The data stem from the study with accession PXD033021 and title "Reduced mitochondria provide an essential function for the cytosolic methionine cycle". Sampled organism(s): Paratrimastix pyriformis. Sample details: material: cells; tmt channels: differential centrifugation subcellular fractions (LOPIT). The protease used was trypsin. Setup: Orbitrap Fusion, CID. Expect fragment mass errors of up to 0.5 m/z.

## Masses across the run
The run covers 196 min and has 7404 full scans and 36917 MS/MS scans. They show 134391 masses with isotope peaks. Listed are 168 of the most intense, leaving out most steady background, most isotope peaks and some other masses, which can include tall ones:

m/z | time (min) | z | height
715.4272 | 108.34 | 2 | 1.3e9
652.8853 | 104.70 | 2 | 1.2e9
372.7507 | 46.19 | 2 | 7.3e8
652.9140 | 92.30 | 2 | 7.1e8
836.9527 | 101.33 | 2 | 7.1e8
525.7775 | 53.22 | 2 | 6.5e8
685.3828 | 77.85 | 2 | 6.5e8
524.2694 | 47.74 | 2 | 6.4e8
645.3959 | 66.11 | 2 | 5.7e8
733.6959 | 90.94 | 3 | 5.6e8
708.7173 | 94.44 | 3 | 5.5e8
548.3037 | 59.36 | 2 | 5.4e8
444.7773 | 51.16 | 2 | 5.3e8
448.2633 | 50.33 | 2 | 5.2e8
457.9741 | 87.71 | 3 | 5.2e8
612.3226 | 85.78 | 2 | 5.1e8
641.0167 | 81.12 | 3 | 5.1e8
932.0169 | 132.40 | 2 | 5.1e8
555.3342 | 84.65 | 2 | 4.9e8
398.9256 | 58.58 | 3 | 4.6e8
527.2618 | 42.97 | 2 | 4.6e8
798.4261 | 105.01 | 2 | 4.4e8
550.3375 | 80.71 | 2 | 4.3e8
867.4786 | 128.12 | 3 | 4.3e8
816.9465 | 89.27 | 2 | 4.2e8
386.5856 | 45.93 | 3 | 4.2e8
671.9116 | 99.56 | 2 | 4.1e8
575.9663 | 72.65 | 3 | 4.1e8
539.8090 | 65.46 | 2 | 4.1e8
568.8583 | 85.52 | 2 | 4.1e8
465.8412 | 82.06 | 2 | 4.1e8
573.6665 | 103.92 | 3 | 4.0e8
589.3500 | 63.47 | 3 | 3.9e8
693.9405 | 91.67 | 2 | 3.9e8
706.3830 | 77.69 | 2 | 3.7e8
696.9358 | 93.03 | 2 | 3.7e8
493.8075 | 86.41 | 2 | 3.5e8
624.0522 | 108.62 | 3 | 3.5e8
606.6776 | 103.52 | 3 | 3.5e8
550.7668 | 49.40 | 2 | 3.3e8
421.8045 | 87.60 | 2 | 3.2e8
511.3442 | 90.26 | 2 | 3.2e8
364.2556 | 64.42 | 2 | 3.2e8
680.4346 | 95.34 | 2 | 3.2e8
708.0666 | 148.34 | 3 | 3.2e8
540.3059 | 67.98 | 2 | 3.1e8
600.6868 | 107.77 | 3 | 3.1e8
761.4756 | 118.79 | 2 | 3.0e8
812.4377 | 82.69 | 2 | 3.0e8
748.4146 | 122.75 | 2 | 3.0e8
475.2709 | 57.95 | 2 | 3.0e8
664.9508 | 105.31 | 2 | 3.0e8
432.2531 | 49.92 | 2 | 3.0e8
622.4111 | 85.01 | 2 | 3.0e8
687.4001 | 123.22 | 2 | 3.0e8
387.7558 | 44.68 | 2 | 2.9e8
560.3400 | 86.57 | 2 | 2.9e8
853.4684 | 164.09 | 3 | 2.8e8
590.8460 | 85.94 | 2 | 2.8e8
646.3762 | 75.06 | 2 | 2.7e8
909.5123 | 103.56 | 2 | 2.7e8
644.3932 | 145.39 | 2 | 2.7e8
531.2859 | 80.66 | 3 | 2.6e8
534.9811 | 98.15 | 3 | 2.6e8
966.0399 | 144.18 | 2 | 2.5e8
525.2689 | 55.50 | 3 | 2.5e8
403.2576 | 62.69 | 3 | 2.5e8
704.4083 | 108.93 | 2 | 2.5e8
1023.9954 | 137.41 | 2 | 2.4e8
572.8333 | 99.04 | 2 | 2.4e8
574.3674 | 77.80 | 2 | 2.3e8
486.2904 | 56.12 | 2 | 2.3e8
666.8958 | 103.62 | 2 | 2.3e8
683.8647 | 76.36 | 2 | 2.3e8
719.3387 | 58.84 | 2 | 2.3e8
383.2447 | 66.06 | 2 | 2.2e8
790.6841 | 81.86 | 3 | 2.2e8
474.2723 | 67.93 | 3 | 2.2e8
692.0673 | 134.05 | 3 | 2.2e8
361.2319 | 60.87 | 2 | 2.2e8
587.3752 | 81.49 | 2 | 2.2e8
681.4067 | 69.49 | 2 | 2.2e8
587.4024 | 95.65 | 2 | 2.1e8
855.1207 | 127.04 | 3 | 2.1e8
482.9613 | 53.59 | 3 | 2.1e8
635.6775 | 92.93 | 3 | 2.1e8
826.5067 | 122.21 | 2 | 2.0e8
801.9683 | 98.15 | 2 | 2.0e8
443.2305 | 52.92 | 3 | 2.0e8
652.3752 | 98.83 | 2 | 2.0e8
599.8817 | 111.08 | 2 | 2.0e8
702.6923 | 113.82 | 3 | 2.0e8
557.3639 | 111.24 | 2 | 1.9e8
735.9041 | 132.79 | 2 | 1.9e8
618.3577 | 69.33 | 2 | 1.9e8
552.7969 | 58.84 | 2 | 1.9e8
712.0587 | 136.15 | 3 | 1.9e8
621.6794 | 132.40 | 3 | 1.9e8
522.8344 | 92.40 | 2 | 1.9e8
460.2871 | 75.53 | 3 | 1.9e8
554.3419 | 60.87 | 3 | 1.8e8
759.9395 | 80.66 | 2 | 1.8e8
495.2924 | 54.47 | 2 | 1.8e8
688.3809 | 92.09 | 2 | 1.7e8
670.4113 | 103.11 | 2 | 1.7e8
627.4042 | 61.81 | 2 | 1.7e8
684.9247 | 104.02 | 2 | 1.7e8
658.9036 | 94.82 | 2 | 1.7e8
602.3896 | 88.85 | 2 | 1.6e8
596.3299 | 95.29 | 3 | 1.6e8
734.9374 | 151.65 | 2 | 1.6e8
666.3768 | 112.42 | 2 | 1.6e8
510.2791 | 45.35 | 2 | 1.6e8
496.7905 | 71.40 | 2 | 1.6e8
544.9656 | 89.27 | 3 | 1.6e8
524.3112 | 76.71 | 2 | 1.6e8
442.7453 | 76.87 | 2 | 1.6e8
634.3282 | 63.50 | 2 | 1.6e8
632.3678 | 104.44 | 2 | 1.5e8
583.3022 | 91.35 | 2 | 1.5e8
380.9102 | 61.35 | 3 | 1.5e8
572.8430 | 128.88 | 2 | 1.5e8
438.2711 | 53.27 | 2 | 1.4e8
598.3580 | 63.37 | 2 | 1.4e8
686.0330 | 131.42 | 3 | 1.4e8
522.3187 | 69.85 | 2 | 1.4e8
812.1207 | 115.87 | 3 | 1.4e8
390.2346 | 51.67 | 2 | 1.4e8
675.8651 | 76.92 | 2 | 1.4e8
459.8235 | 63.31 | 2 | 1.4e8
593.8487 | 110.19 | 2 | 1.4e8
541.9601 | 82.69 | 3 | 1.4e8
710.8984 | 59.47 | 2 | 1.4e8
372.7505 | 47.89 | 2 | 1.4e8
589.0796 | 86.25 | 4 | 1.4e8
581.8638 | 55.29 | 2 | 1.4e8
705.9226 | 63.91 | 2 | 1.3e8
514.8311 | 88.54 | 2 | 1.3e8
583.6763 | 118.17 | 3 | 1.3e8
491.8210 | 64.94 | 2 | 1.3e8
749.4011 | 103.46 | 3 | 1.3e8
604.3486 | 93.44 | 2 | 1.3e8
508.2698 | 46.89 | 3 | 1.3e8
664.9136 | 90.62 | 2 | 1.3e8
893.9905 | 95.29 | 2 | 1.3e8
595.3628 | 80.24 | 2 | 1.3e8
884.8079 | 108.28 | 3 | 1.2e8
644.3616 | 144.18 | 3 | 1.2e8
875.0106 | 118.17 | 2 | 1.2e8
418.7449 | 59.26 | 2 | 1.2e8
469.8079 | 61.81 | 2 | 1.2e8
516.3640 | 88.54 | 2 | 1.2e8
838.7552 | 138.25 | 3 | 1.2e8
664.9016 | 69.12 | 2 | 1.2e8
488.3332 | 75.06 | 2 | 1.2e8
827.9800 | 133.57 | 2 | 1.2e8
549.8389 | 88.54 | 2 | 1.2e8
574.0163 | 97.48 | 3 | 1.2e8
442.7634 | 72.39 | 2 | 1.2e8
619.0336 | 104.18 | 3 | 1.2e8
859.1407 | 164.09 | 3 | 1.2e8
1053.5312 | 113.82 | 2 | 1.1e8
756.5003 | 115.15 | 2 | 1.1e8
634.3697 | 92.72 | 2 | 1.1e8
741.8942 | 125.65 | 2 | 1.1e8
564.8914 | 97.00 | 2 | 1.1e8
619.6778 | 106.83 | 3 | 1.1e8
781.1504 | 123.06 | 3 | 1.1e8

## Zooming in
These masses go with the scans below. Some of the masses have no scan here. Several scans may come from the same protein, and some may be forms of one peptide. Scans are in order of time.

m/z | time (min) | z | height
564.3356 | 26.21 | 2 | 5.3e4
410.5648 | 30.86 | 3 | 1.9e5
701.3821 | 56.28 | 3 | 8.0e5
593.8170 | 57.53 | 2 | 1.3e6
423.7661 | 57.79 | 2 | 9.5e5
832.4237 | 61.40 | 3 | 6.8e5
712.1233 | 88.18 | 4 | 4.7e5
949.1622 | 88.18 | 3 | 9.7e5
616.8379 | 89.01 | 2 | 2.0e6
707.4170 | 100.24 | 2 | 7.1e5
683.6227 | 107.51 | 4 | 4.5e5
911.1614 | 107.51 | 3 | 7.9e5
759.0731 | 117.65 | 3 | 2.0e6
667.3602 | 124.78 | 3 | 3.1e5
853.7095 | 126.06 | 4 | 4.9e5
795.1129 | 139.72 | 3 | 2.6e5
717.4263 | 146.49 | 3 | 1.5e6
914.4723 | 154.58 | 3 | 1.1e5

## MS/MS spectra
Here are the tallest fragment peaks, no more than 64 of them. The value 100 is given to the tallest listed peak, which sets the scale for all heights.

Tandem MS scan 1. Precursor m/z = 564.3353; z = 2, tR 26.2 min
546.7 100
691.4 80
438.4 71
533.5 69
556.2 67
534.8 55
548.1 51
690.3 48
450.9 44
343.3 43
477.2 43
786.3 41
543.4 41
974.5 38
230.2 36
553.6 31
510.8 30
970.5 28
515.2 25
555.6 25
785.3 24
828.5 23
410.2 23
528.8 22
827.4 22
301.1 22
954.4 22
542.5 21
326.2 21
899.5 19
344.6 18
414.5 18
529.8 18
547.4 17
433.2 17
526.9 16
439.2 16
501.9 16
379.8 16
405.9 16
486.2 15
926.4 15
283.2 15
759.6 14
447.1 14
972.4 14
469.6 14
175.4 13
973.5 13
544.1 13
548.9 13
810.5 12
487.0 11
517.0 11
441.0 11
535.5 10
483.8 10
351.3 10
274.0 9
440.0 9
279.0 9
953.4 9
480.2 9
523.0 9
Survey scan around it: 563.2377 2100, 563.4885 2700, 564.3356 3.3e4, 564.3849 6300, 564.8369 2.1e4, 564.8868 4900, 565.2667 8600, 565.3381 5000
Identified fragments:
ion	m/z
y3+	343.3
y4+	480.2
y6+	690.3
y7+	827.4
b1+	301.1
b2+	438.4
b5+	785.3
b7+	953.4
b7++	477.2
a2+	410.2
precursor-NH3++	556.2
Match: (+229.16)-AHPLHPAR
Assignment confidence: 0.60
From: RRM domain-containing protein (PAPYR_3507, A0ABQ8USF1), if the peptide is right

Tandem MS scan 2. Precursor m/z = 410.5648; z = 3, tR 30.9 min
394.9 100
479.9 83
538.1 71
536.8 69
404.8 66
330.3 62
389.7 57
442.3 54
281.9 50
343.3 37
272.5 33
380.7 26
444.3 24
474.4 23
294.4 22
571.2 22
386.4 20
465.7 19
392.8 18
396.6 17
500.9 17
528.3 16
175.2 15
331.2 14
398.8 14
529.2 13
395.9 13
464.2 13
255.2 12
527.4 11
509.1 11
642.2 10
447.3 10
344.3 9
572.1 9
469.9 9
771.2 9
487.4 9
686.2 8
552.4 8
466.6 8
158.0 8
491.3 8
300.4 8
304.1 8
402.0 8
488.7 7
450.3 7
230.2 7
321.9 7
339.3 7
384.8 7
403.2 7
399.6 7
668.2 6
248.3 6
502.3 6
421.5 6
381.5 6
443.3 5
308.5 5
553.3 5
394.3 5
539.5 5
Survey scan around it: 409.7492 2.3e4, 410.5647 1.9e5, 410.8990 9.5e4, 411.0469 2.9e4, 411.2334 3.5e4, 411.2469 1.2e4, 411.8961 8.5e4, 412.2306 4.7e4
Identified fragments:
ion	m/z
y1+	175.2
y3+	343.3
y4+	442.3
y5+	571.2
y7+++	281.9
y8++	450.3
b4++	330.3
b5++	394.9
b6++	444.3
b7++	479.9
b8++	528.3
y2-NH3+	255.2
b3-NH3+	527.4
precursor-H2O+++	404.8
y4+ isotope	443.3
y5+ isotope	572.1
Match: (+229.16)-TGRDEVAPR
Assignment confidence: 0.99
From: Uncharacterized protein (PAPYR_1132, A0ABQ8UY32)

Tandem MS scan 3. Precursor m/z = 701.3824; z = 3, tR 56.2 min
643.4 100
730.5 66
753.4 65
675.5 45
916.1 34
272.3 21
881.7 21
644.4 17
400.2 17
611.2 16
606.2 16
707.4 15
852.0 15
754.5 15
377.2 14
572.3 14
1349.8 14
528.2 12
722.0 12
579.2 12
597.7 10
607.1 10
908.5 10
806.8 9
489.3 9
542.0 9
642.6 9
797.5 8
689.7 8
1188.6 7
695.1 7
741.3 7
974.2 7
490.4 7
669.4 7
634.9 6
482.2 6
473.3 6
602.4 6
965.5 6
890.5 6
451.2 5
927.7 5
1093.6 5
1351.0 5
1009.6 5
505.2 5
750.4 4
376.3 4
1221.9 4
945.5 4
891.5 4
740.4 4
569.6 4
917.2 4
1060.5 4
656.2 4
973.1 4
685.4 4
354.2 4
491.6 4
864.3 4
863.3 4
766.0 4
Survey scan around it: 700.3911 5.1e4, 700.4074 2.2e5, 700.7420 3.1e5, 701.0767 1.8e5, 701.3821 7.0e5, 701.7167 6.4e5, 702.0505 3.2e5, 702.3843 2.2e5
Identified fragments:
ion	m/z
y2+	272.3
y3+	400.2
y4+	528.2
y5+	656.2
y6+	753.4
y6++	377.2
y8+	1009.6
y8++	505.2
y10++	597.7
y13++	730.5
y14++	766.0
b3+	473.3
b4+	572.3
b5+	643.4
b6+	740.4
b8+	908.5
b9+	965.5
b10+	1093.6
b11++	611.2
b12+	1349.8
b12++	675.5
b15++	852.0
b16++	916.1
y7-H2O+	863.3
b8-H2O+	890.5
b11-H2O++	602.4
b5+ isotope	644.4
y6+ isotope	754.5
b8-H2O+ isotope	891.5
Match: (+229.16)-TAAVAPPAGQQQPQQQPR
Assignment confidence: 0.99
From: Uncharacterized protein (PAPYR_1132, A0ABQ8UY32)

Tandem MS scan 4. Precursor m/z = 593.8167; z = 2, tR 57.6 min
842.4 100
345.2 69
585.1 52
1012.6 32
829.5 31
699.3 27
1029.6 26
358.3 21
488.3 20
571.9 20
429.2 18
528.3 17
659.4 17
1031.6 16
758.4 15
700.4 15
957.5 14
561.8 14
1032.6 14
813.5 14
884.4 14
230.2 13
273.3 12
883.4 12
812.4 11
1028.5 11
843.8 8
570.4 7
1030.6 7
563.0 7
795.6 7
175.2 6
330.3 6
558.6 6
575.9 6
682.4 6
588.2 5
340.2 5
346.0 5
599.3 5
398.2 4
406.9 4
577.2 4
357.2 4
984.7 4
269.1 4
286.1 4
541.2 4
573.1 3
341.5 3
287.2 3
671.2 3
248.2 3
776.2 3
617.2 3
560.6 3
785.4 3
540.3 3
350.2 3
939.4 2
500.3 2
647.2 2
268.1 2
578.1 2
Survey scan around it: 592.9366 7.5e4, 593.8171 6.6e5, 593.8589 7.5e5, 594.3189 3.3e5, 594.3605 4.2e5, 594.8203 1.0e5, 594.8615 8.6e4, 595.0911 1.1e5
Identified fragments:
ion	m/z
y1+	175.2
y4+	488.3
y5+	617.2
y7+	842.4
b1+	345.2
b3+	570.4
b4+	699.3
b5+	812.4
b6+	883.4
b7+	1012.6
y2-H2O+	286.1
y3-H2O+	357.2
y5-H2O+	599.3
precursor-H2O++	585.1
b4+ isotope	700.4
Match: (+229.16)-DPQELAER
Assignment confidence: 0.99
From: Uncharacterized protein (PAPYR_7506, A0ABQ8UGW5)

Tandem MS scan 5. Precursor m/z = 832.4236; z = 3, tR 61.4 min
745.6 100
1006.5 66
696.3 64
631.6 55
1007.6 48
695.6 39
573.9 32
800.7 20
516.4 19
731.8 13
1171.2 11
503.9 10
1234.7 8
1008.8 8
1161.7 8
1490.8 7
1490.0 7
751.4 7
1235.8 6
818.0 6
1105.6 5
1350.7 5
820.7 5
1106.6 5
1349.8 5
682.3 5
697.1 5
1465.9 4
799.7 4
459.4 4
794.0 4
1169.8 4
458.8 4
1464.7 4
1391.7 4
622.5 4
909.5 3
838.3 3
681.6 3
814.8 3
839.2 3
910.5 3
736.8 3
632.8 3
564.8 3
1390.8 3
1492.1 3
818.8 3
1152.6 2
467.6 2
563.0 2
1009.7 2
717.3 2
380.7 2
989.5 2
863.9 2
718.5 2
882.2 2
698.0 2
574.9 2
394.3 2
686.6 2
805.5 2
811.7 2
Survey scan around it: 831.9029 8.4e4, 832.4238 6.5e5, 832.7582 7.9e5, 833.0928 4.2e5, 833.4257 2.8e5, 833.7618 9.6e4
Identified fragments:
ion	m/z
y7+	751.4
y8+	838.3
y9+	909.5
y10+	1006.5
y10++	503.9
y11+	1105.6
y12+	1234.7
y13+	1349.8
y14+	1464.7
b5++	516.4
b6++	573.9
b7++	631.6
b8+	1390.8
b8++	696.3
b9+	1490.0
b9++	745.6
b10++	794.0
y10-NH3+	989.5
y10+ isotope	1007.6
y12+ isotope	1235.8
y14+ isotope	1465.9
b9+ isotope	1490.8
Match: (+229.16)-TK(+229.16)VEDDDEVPASSTTATDR
Assignment confidence: 0.99
From: F-box domain-containing protein (PAPYR_6406, A0ABQ8UFI2)

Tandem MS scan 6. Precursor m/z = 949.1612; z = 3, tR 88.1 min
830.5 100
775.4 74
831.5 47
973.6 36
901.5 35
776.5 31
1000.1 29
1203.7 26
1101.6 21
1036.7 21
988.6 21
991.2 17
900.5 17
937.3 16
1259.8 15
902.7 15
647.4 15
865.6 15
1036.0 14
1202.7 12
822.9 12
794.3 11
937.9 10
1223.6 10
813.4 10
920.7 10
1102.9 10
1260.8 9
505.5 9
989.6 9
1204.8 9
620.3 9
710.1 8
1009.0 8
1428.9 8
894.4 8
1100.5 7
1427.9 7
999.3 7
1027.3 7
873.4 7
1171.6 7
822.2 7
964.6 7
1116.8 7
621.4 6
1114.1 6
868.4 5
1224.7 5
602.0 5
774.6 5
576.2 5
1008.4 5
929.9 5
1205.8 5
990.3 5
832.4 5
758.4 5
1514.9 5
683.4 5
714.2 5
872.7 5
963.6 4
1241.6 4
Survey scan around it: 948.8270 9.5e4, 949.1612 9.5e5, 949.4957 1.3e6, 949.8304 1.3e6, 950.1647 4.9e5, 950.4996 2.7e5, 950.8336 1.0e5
Identified fragments:
ion	m/z
y3+	620.3
y5+	830.5
y6+	901.5
y7+	988.6
y8+	1116.8
y9+	1203.7
y11++	710.1
y13++	794.3
y16++	937.3
y18++	1036.0
b3+	576.2
b4+	647.4
b5+	775.4
b7+	973.6
b8+	1101.6
b9+	1202.7
b10+	1259.8
b12+	1427.9
b13+	1514.9
b15++	865.6
b10-H2O+	1241.6
b16-H2O++	920.7
y2+ or b2+	505.5
b5+ isotope	776.5
y5+ isotope	831.5
y7+ isotope	989.6
y9+ isotope	1204.8
b10+ isotope	1260.8
Match: (+229.16)-FQAAQPTQTGPASQSQSAPIDK(+229.16)E
Assignment confidence: 0.99
From: DNA-directed RNA polymerase I and III subunit Rpc19 (PAPYR_62, A0ABQ8UZ72)

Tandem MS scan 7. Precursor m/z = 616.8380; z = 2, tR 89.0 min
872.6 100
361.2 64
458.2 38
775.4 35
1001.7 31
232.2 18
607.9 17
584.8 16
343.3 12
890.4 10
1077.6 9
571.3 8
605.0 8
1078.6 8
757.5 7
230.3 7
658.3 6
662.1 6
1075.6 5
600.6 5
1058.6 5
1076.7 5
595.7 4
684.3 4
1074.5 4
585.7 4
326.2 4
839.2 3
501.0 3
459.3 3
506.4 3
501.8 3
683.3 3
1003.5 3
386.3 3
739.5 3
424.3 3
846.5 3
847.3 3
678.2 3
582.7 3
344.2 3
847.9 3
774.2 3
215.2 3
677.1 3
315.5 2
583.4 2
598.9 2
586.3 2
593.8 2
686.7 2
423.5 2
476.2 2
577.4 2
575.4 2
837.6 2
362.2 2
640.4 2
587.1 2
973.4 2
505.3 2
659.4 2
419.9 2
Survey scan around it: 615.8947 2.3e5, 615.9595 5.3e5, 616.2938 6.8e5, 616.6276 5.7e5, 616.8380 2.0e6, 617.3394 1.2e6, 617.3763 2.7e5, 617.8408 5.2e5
Identified fragments:
ion	m/z
y2+	232.2
y3+	361.2
y4+	476.2
y5+	575.4
y7+	775.4
y8+	890.4
b1+	343.3
b2+	458.2
b3+	571.3
b4+	658.3
b6+	872.6
b7+	1001.7
b8+	1058.6
y2-NH3+	215.2
b4-H2O+	640.4
b5-H2O+	739.5
precursor-H2O++	607.9
y3+ isotope	362.2
b4+ isotope	659.4
Match: (+229.16)-LDLSVDEGR
Assignment confidence: 0.99
From: F-box domain-containing protein (PAPYR_6406, A0ABQ8UFI2)

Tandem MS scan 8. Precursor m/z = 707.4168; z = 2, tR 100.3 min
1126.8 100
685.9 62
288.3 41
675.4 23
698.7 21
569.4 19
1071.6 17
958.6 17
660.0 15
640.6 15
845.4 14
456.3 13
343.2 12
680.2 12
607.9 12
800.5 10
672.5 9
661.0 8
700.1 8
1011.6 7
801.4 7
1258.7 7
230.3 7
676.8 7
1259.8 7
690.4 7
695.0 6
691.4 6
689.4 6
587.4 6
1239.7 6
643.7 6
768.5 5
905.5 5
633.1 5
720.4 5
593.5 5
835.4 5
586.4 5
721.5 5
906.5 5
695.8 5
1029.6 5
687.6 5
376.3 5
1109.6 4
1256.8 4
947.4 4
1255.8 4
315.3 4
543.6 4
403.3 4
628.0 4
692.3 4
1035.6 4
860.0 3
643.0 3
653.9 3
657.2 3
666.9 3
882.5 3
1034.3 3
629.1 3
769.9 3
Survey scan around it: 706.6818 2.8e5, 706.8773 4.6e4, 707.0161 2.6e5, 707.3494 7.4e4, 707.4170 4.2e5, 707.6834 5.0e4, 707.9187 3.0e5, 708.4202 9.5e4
Identified fragments:
ion	m/z
y2+	288.3
y3+	403.3
y7+	845.4
y8+	958.6
y9+	1071.6
b1+	343.2
b2+	456.3
b3+	569.4
b4+	640.6
b5+	768.5
b6+	882.5
b7+	1011.6
b8+	1126.8
b9+	1239.7
b8-NH3+	1109.6
a1+	315.3
precursor-H2O++	698.7
Match: (+229.16)-LLLAQNEDLR
Assignment confidence: 0.99
From: F-box domain-containing protein (PAPYR_6406, A0ABQ8UFI2)

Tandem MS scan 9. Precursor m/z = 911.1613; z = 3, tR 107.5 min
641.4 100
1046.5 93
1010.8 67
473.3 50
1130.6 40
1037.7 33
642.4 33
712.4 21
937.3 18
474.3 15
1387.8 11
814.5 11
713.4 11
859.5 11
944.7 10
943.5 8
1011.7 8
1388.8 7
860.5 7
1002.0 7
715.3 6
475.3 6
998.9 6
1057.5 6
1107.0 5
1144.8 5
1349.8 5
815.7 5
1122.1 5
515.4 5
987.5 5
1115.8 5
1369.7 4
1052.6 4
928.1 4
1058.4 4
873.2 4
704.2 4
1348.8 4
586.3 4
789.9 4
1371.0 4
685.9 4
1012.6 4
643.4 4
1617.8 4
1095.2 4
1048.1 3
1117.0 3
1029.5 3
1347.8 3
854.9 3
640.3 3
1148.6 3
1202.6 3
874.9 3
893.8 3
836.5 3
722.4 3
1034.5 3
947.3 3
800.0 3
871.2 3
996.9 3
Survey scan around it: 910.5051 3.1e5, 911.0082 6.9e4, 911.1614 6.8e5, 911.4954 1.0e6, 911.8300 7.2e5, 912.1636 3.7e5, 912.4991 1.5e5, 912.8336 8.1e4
Identified fragments:
ion	m/z
y2+	473.3
y4+	641.4
y5+	712.4
y6+	859.5
y7+	987.5
y11++	722.4
b3+	515.4
b4+	586.3
b5+	715.3
b6+	814.5
b7+	943.5
b8+	1057.5
b12+	1387.8
b16++	937.3
b17++	1010.8
b18++	1046.5
b14-H2O++	800.0
a8+	1029.5
y2+ isotope	474.3
y4+ isotope	642.4
y5+ isotope	713.4
b6+ isotope	815.7
y6+ isotope	860.5
b8+ isotope	1058.4
b12+ isotope	1388.8
Match: (+229.16)-TLAAEVENSGSVTQQQFAPAPK(+229.16)
Assignment confidence: 0.99
From: Uncharacterized protein (PAPYR_7506, A0ABQ8UGW5)

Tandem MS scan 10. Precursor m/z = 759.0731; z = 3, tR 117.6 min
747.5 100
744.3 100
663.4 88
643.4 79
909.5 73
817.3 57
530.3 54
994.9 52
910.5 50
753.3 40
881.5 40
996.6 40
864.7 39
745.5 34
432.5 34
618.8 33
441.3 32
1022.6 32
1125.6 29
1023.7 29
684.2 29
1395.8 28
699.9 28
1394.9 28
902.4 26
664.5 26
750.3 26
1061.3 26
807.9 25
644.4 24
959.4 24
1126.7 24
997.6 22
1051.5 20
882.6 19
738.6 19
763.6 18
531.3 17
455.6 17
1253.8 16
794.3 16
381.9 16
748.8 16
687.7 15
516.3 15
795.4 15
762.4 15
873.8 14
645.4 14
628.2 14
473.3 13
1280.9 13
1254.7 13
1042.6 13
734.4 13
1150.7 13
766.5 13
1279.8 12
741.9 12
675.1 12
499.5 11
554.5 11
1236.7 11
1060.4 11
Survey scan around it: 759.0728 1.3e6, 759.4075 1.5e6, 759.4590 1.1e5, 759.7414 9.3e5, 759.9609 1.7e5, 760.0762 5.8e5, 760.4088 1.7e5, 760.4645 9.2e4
Identified fragments:
ion	m/z
y4+	473.3
y5+	530.3
y6+	643.4
y7+	744.3
y8+	881.5
y8++	441.3
y9+	996.6
y10+	1125.6
y11+	1253.8
b3+	516.3
b4+	663.4
b5+	762.4
b6+	909.5
b7+	1022.6
b8+	1150.7
b9+	1279.8
b11++	766.5
b12++	817.3
b16++	994.9
b17++	1051.5
y10-H2O++	554.5
y12-H2O++	675.1
b12-H2O++	807.9
b13-H2O++	864.7
a5+	734.4
precursor-H2O+++	753.3
y5+ isotope	531.3
y6+ isotope	644.4
b4+ isotope	664.5
y7+ isotope	745.5
y8+ isotope	882.6
b6+ isotope	910.5
y9+ isotope	997.6
y10+ isotope	1126.7
y11+ isotope	1254.7
Match: (+229.16)-NATFVFLQEDHTLGNALR
Assignment confidence: 0.99
From: DNA-directed RNA polymerase I and III subunit Rpc19 (PAPYR_62, A0ABQ8UZ72)

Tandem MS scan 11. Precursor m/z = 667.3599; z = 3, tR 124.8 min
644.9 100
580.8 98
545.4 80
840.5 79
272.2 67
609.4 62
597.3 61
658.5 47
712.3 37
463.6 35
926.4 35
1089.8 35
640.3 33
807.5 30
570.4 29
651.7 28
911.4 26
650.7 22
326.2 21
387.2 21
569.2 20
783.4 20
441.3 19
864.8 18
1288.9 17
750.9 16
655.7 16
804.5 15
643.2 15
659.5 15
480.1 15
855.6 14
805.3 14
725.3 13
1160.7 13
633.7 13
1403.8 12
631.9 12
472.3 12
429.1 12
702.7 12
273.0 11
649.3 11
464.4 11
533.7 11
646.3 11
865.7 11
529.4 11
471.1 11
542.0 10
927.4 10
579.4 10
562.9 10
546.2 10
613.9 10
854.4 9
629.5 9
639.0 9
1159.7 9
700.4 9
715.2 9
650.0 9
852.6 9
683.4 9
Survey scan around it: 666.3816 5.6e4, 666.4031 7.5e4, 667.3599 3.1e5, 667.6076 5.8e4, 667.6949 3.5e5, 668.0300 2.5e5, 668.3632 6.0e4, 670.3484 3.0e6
Identified fragments:
ion	m/z
y2+	272.2
y3+	387.2
y5+	597.3
y6+	712.3
y7+	783.4
y8+	840.5
y9+	911.4
b3+	471.1
b4+	570.4
b5+	683.4
b7+	855.6
b8+	926.4
b9+	1089.8
b9++	545.4
b10+	1160.7
b10++	580.8
b11++	609.4
b12+	1288.9
b12++	644.9
b13+	1403.8
b13++	702.7
b14++	750.9
b15++	807.5
y5-H2O+	579.4
b8+ isotope	927.4
Match: (+229.16)-AAVVLGDAYAGADPLDPR
Assignment confidence: 0.99
From: Cap-specific mRNA (nucleoside-2'-O-)-methyltransferase 2 (PAPYR_4850, A0ABQ8UJA4)

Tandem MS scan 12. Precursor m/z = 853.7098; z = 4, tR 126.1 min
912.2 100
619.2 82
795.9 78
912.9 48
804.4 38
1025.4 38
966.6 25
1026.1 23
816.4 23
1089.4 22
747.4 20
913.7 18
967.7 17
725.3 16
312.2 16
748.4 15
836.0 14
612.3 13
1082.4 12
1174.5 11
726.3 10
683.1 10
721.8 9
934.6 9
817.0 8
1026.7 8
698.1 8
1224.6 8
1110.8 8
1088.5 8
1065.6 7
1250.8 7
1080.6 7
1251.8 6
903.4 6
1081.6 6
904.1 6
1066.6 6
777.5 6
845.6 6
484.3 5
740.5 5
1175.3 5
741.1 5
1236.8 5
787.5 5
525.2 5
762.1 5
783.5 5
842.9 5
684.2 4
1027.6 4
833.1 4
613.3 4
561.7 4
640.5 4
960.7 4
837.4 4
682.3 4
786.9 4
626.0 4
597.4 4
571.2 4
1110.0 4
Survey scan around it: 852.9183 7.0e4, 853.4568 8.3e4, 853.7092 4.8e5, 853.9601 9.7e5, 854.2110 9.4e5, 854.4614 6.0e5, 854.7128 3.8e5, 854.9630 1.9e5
Identified fragments:
ion	m/z
y2+	312.2
y4+	484.3
y5+	612.3
y6+	725.3
y8+	966.6
y9+	1065.6
y11+	1250.8
y11++	626.0
y14++	795.9
y16++	903.4
y20++	1088.5
b6+	1236.8
b6++	619.2
b8++	698.1
b10++	804.4
b12++	912.2
b14++	1025.4
b16++	1110.0
b17++	1174.5
y5+ isotope	613.3
y6+ isotope	726.3
y8+ isotope	967.7
y9+ isotope	1066.6
y11+ isotope	1251.8
Match: (+229.16)-K(+229.16)LFNC(+57.02)N(+0.98)GTVITDPELGQVIQLQGDHR
Assignment confidence: 0.85
Not ruled out: (+229.16)-K(+229.16)LFN(+0.98)C(+57.02)NGTVITDPELGQVIQLQGDHR 0.10
These differ only in where the modification sits.
From: Translation initiation factor SUI1 family protein (PAPYR_11317, A0ABQ8U6V9)

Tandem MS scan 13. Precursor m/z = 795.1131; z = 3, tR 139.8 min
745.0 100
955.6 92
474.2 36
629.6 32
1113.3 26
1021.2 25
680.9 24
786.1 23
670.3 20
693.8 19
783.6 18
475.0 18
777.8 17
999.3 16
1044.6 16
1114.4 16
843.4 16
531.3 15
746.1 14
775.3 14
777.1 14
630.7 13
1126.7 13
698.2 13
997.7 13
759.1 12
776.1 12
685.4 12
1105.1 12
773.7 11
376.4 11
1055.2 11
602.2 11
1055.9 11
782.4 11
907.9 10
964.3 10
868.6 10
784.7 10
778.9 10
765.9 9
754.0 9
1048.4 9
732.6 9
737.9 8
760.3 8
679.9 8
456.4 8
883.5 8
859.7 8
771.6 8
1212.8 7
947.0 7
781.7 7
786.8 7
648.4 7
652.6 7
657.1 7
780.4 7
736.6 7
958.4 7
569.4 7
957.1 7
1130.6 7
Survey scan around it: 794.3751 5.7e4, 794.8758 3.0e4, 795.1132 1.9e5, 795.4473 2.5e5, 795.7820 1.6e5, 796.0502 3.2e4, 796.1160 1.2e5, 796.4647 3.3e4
Identified fragments:
ion	m/z
y4+	474.2
y9+	1044.6
y11++	629.6
y15++	843.4
y16++	907.9
y18++	1021.2
b3+	569.4
b6+	868.6
b7+	997.7
b8+	1126.7
b10++	670.3
b15++	955.6
b16++	999.3
b17++	1055.9
b18++	1105.1
b2+ or y4-H2O+	456.4
Match: (+229.16)-LLLEGLEEGRPLNMDSLVR
Assignment confidence: 0.99
From: TBC1 domain family member 15 (PAPYR_5617, A0ABQ8UKA1)

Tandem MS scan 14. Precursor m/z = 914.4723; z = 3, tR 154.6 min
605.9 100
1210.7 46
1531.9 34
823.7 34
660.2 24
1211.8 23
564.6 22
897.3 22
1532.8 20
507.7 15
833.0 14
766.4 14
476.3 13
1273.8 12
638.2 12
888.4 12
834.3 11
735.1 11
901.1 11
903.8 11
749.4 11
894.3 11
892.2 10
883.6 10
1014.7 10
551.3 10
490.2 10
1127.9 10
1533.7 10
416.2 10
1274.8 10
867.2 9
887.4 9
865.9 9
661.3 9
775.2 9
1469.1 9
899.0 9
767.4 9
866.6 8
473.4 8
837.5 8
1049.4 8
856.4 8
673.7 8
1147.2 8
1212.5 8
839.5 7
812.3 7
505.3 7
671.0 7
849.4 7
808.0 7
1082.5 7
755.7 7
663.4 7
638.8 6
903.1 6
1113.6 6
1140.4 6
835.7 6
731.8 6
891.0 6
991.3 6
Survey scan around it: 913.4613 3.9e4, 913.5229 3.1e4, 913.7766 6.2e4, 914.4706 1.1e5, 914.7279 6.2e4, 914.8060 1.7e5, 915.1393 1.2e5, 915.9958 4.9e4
Identified fragments:
ion	m/z
y5+	660.2
y6+	775.2
y7+	888.4
y10+	1113.6
y11+	1210.7
y11++	605.9
y15++	808.0
b6+	755.7
b8+	883.6
b9+	1014.7
b10+	1127.9
b10++	564.6
b12++	673.7
b14+	1531.9
b14++	766.4
b17++	892.2
b8-NH3+	866.6
y5+ isotope	661.3
y11+ isotope	1211.8
b14+ isotope	1532.8
Match: (+229.16)-VGAGQLGAMLFADAPPGALDPEMQR
Assignment confidence: 0.90
From: Cap-specific mRNA (nucleoside-2'-O-)-methyltransferase 2 (PAPYR_4850, A0ABQ8UJA4)

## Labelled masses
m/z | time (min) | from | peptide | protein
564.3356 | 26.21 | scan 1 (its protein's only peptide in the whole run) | (+229.16)-AHPLHPAR (uncertain) | RRM domain-containing protein (A0ABQ8USF1), if the peptide is right (rests on one peptide)
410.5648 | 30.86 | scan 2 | (+229.16)-TGRDEVAPR | Uncharacterized protein (A0ABQ8UY32)
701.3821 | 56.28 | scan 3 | (+229.16)-TAAVAPPAGQQQPQQQPR | Uncharacterized protein (A0ABQ8UY32)
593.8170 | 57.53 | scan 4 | (+229.16)-DPQELAER | Uncharacterized protein (A0ABQ8UGW5)
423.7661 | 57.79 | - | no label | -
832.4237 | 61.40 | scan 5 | (+229.16)-TK(+229.16)VEDDDEVPASSTTATDR | F-box domain-containing protein (A0ABQ8UFI2)
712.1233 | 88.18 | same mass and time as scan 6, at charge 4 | (+229.16)-FQAAQPTQTGPASQSQSAPIDK(+229.16)E | DNA-directed RNA polymerase I and III subunit Rpc19 (A0ABQ8UZ72)
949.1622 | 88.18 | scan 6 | (+229.16)-FQAAQPTQTGPASQSQSAPIDK(+229.16)E | DNA-directed RNA polymerase I and III subunit Rpc19 (A0ABQ8UZ72)
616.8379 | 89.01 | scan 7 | (+229.16)-LDLSVDEGR | F-box domain-containing protein (A0ABQ8UFI2)
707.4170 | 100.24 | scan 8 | (+229.16)-LLLAQNEDLR | F-box domain-containing protein (A0ABQ8UFI2)
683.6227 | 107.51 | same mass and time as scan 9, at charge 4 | (+229.16)-TLAAEVENSGSVTQQQFAPAPK(+229.16) | Uncharacterized protein (A0ABQ8UGW5)
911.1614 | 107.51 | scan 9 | (+229.16)-TLAAEVENSGSVTQQQFAPAPK(+229.16) | Uncharacterized protein (A0ABQ8UGW5)
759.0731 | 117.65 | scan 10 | (+229.16)-NATFVFLQEDHTLGNALR | DNA-directed RNA polymerase I and III subunit Rpc19 (A0ABQ8UZ72)
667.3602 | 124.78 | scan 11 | (+229.16)-AAVVLGDAYAGADPLDPR | Cap-specific mRNA (nucleoside-2'-O-)-methyltransferase 2 (A0ABQ8UJA4)
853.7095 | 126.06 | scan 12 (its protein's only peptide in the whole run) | (+229.16)-K(+229.16)LFNC(+57.02)N(+0.98)GTVITDPELGQVIQLQGDHR (site uncertain) | Translation initiation factor SUI1 family protein (A0ABQ8U6V9) (rests on one peptide)
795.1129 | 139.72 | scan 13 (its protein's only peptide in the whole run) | (+229.16)-LLLEGLEEGRPLNMDSLVR | TBC1 domain family member 15 (A0ABQ8UKA1) (rests on one peptide)
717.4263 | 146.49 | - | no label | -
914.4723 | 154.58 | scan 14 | (+229.16)-VGAGQLGAMLFADAPPGALDPEMQR | Cap-specific mRNA (nucleoside-2'-O-)-methyltransferase 2 (A0ABQ8UJA4)

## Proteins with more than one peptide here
- Scans 2 and 3: 2 peptides of Uncharacterized protein (PAPYR_1132, A0ABQ8UY32). These scans cover residues 180-188 and 571-588 of its 610 residues.
- Scans 4 and 9: 2 peptides of Uncharacterized protein (PAPYR_7506, A0ABQ8UGW5). These scans cover residues 89-110 and 131-138 of its 230 residues.
- Scans 5, 7 and 8: 3 peptides of F-box domain-containing protein (PAPYR_6406, A0ABQ8UFI2). These scans cover residues 10-28, 146-155 and 221-229 of its 231 residues.
- Scans 6 and 10: 2 peptides of DNA-directed RNA polymerase I and III subunit Rpc19 (PAPYR_62, A0ABQ8UZ72). These scans cover residues 18-35 and 101-123 of its 123 residues.
- Scans 11 and 14: 2 peptides of Cap-specific mRNA (nucleoside-2'-O-)-methyltransferase 2 (PAPYR_4850, A0ABQ8UJA4). These scans cover residues 103-127 and 921-938 of its 1106 residues.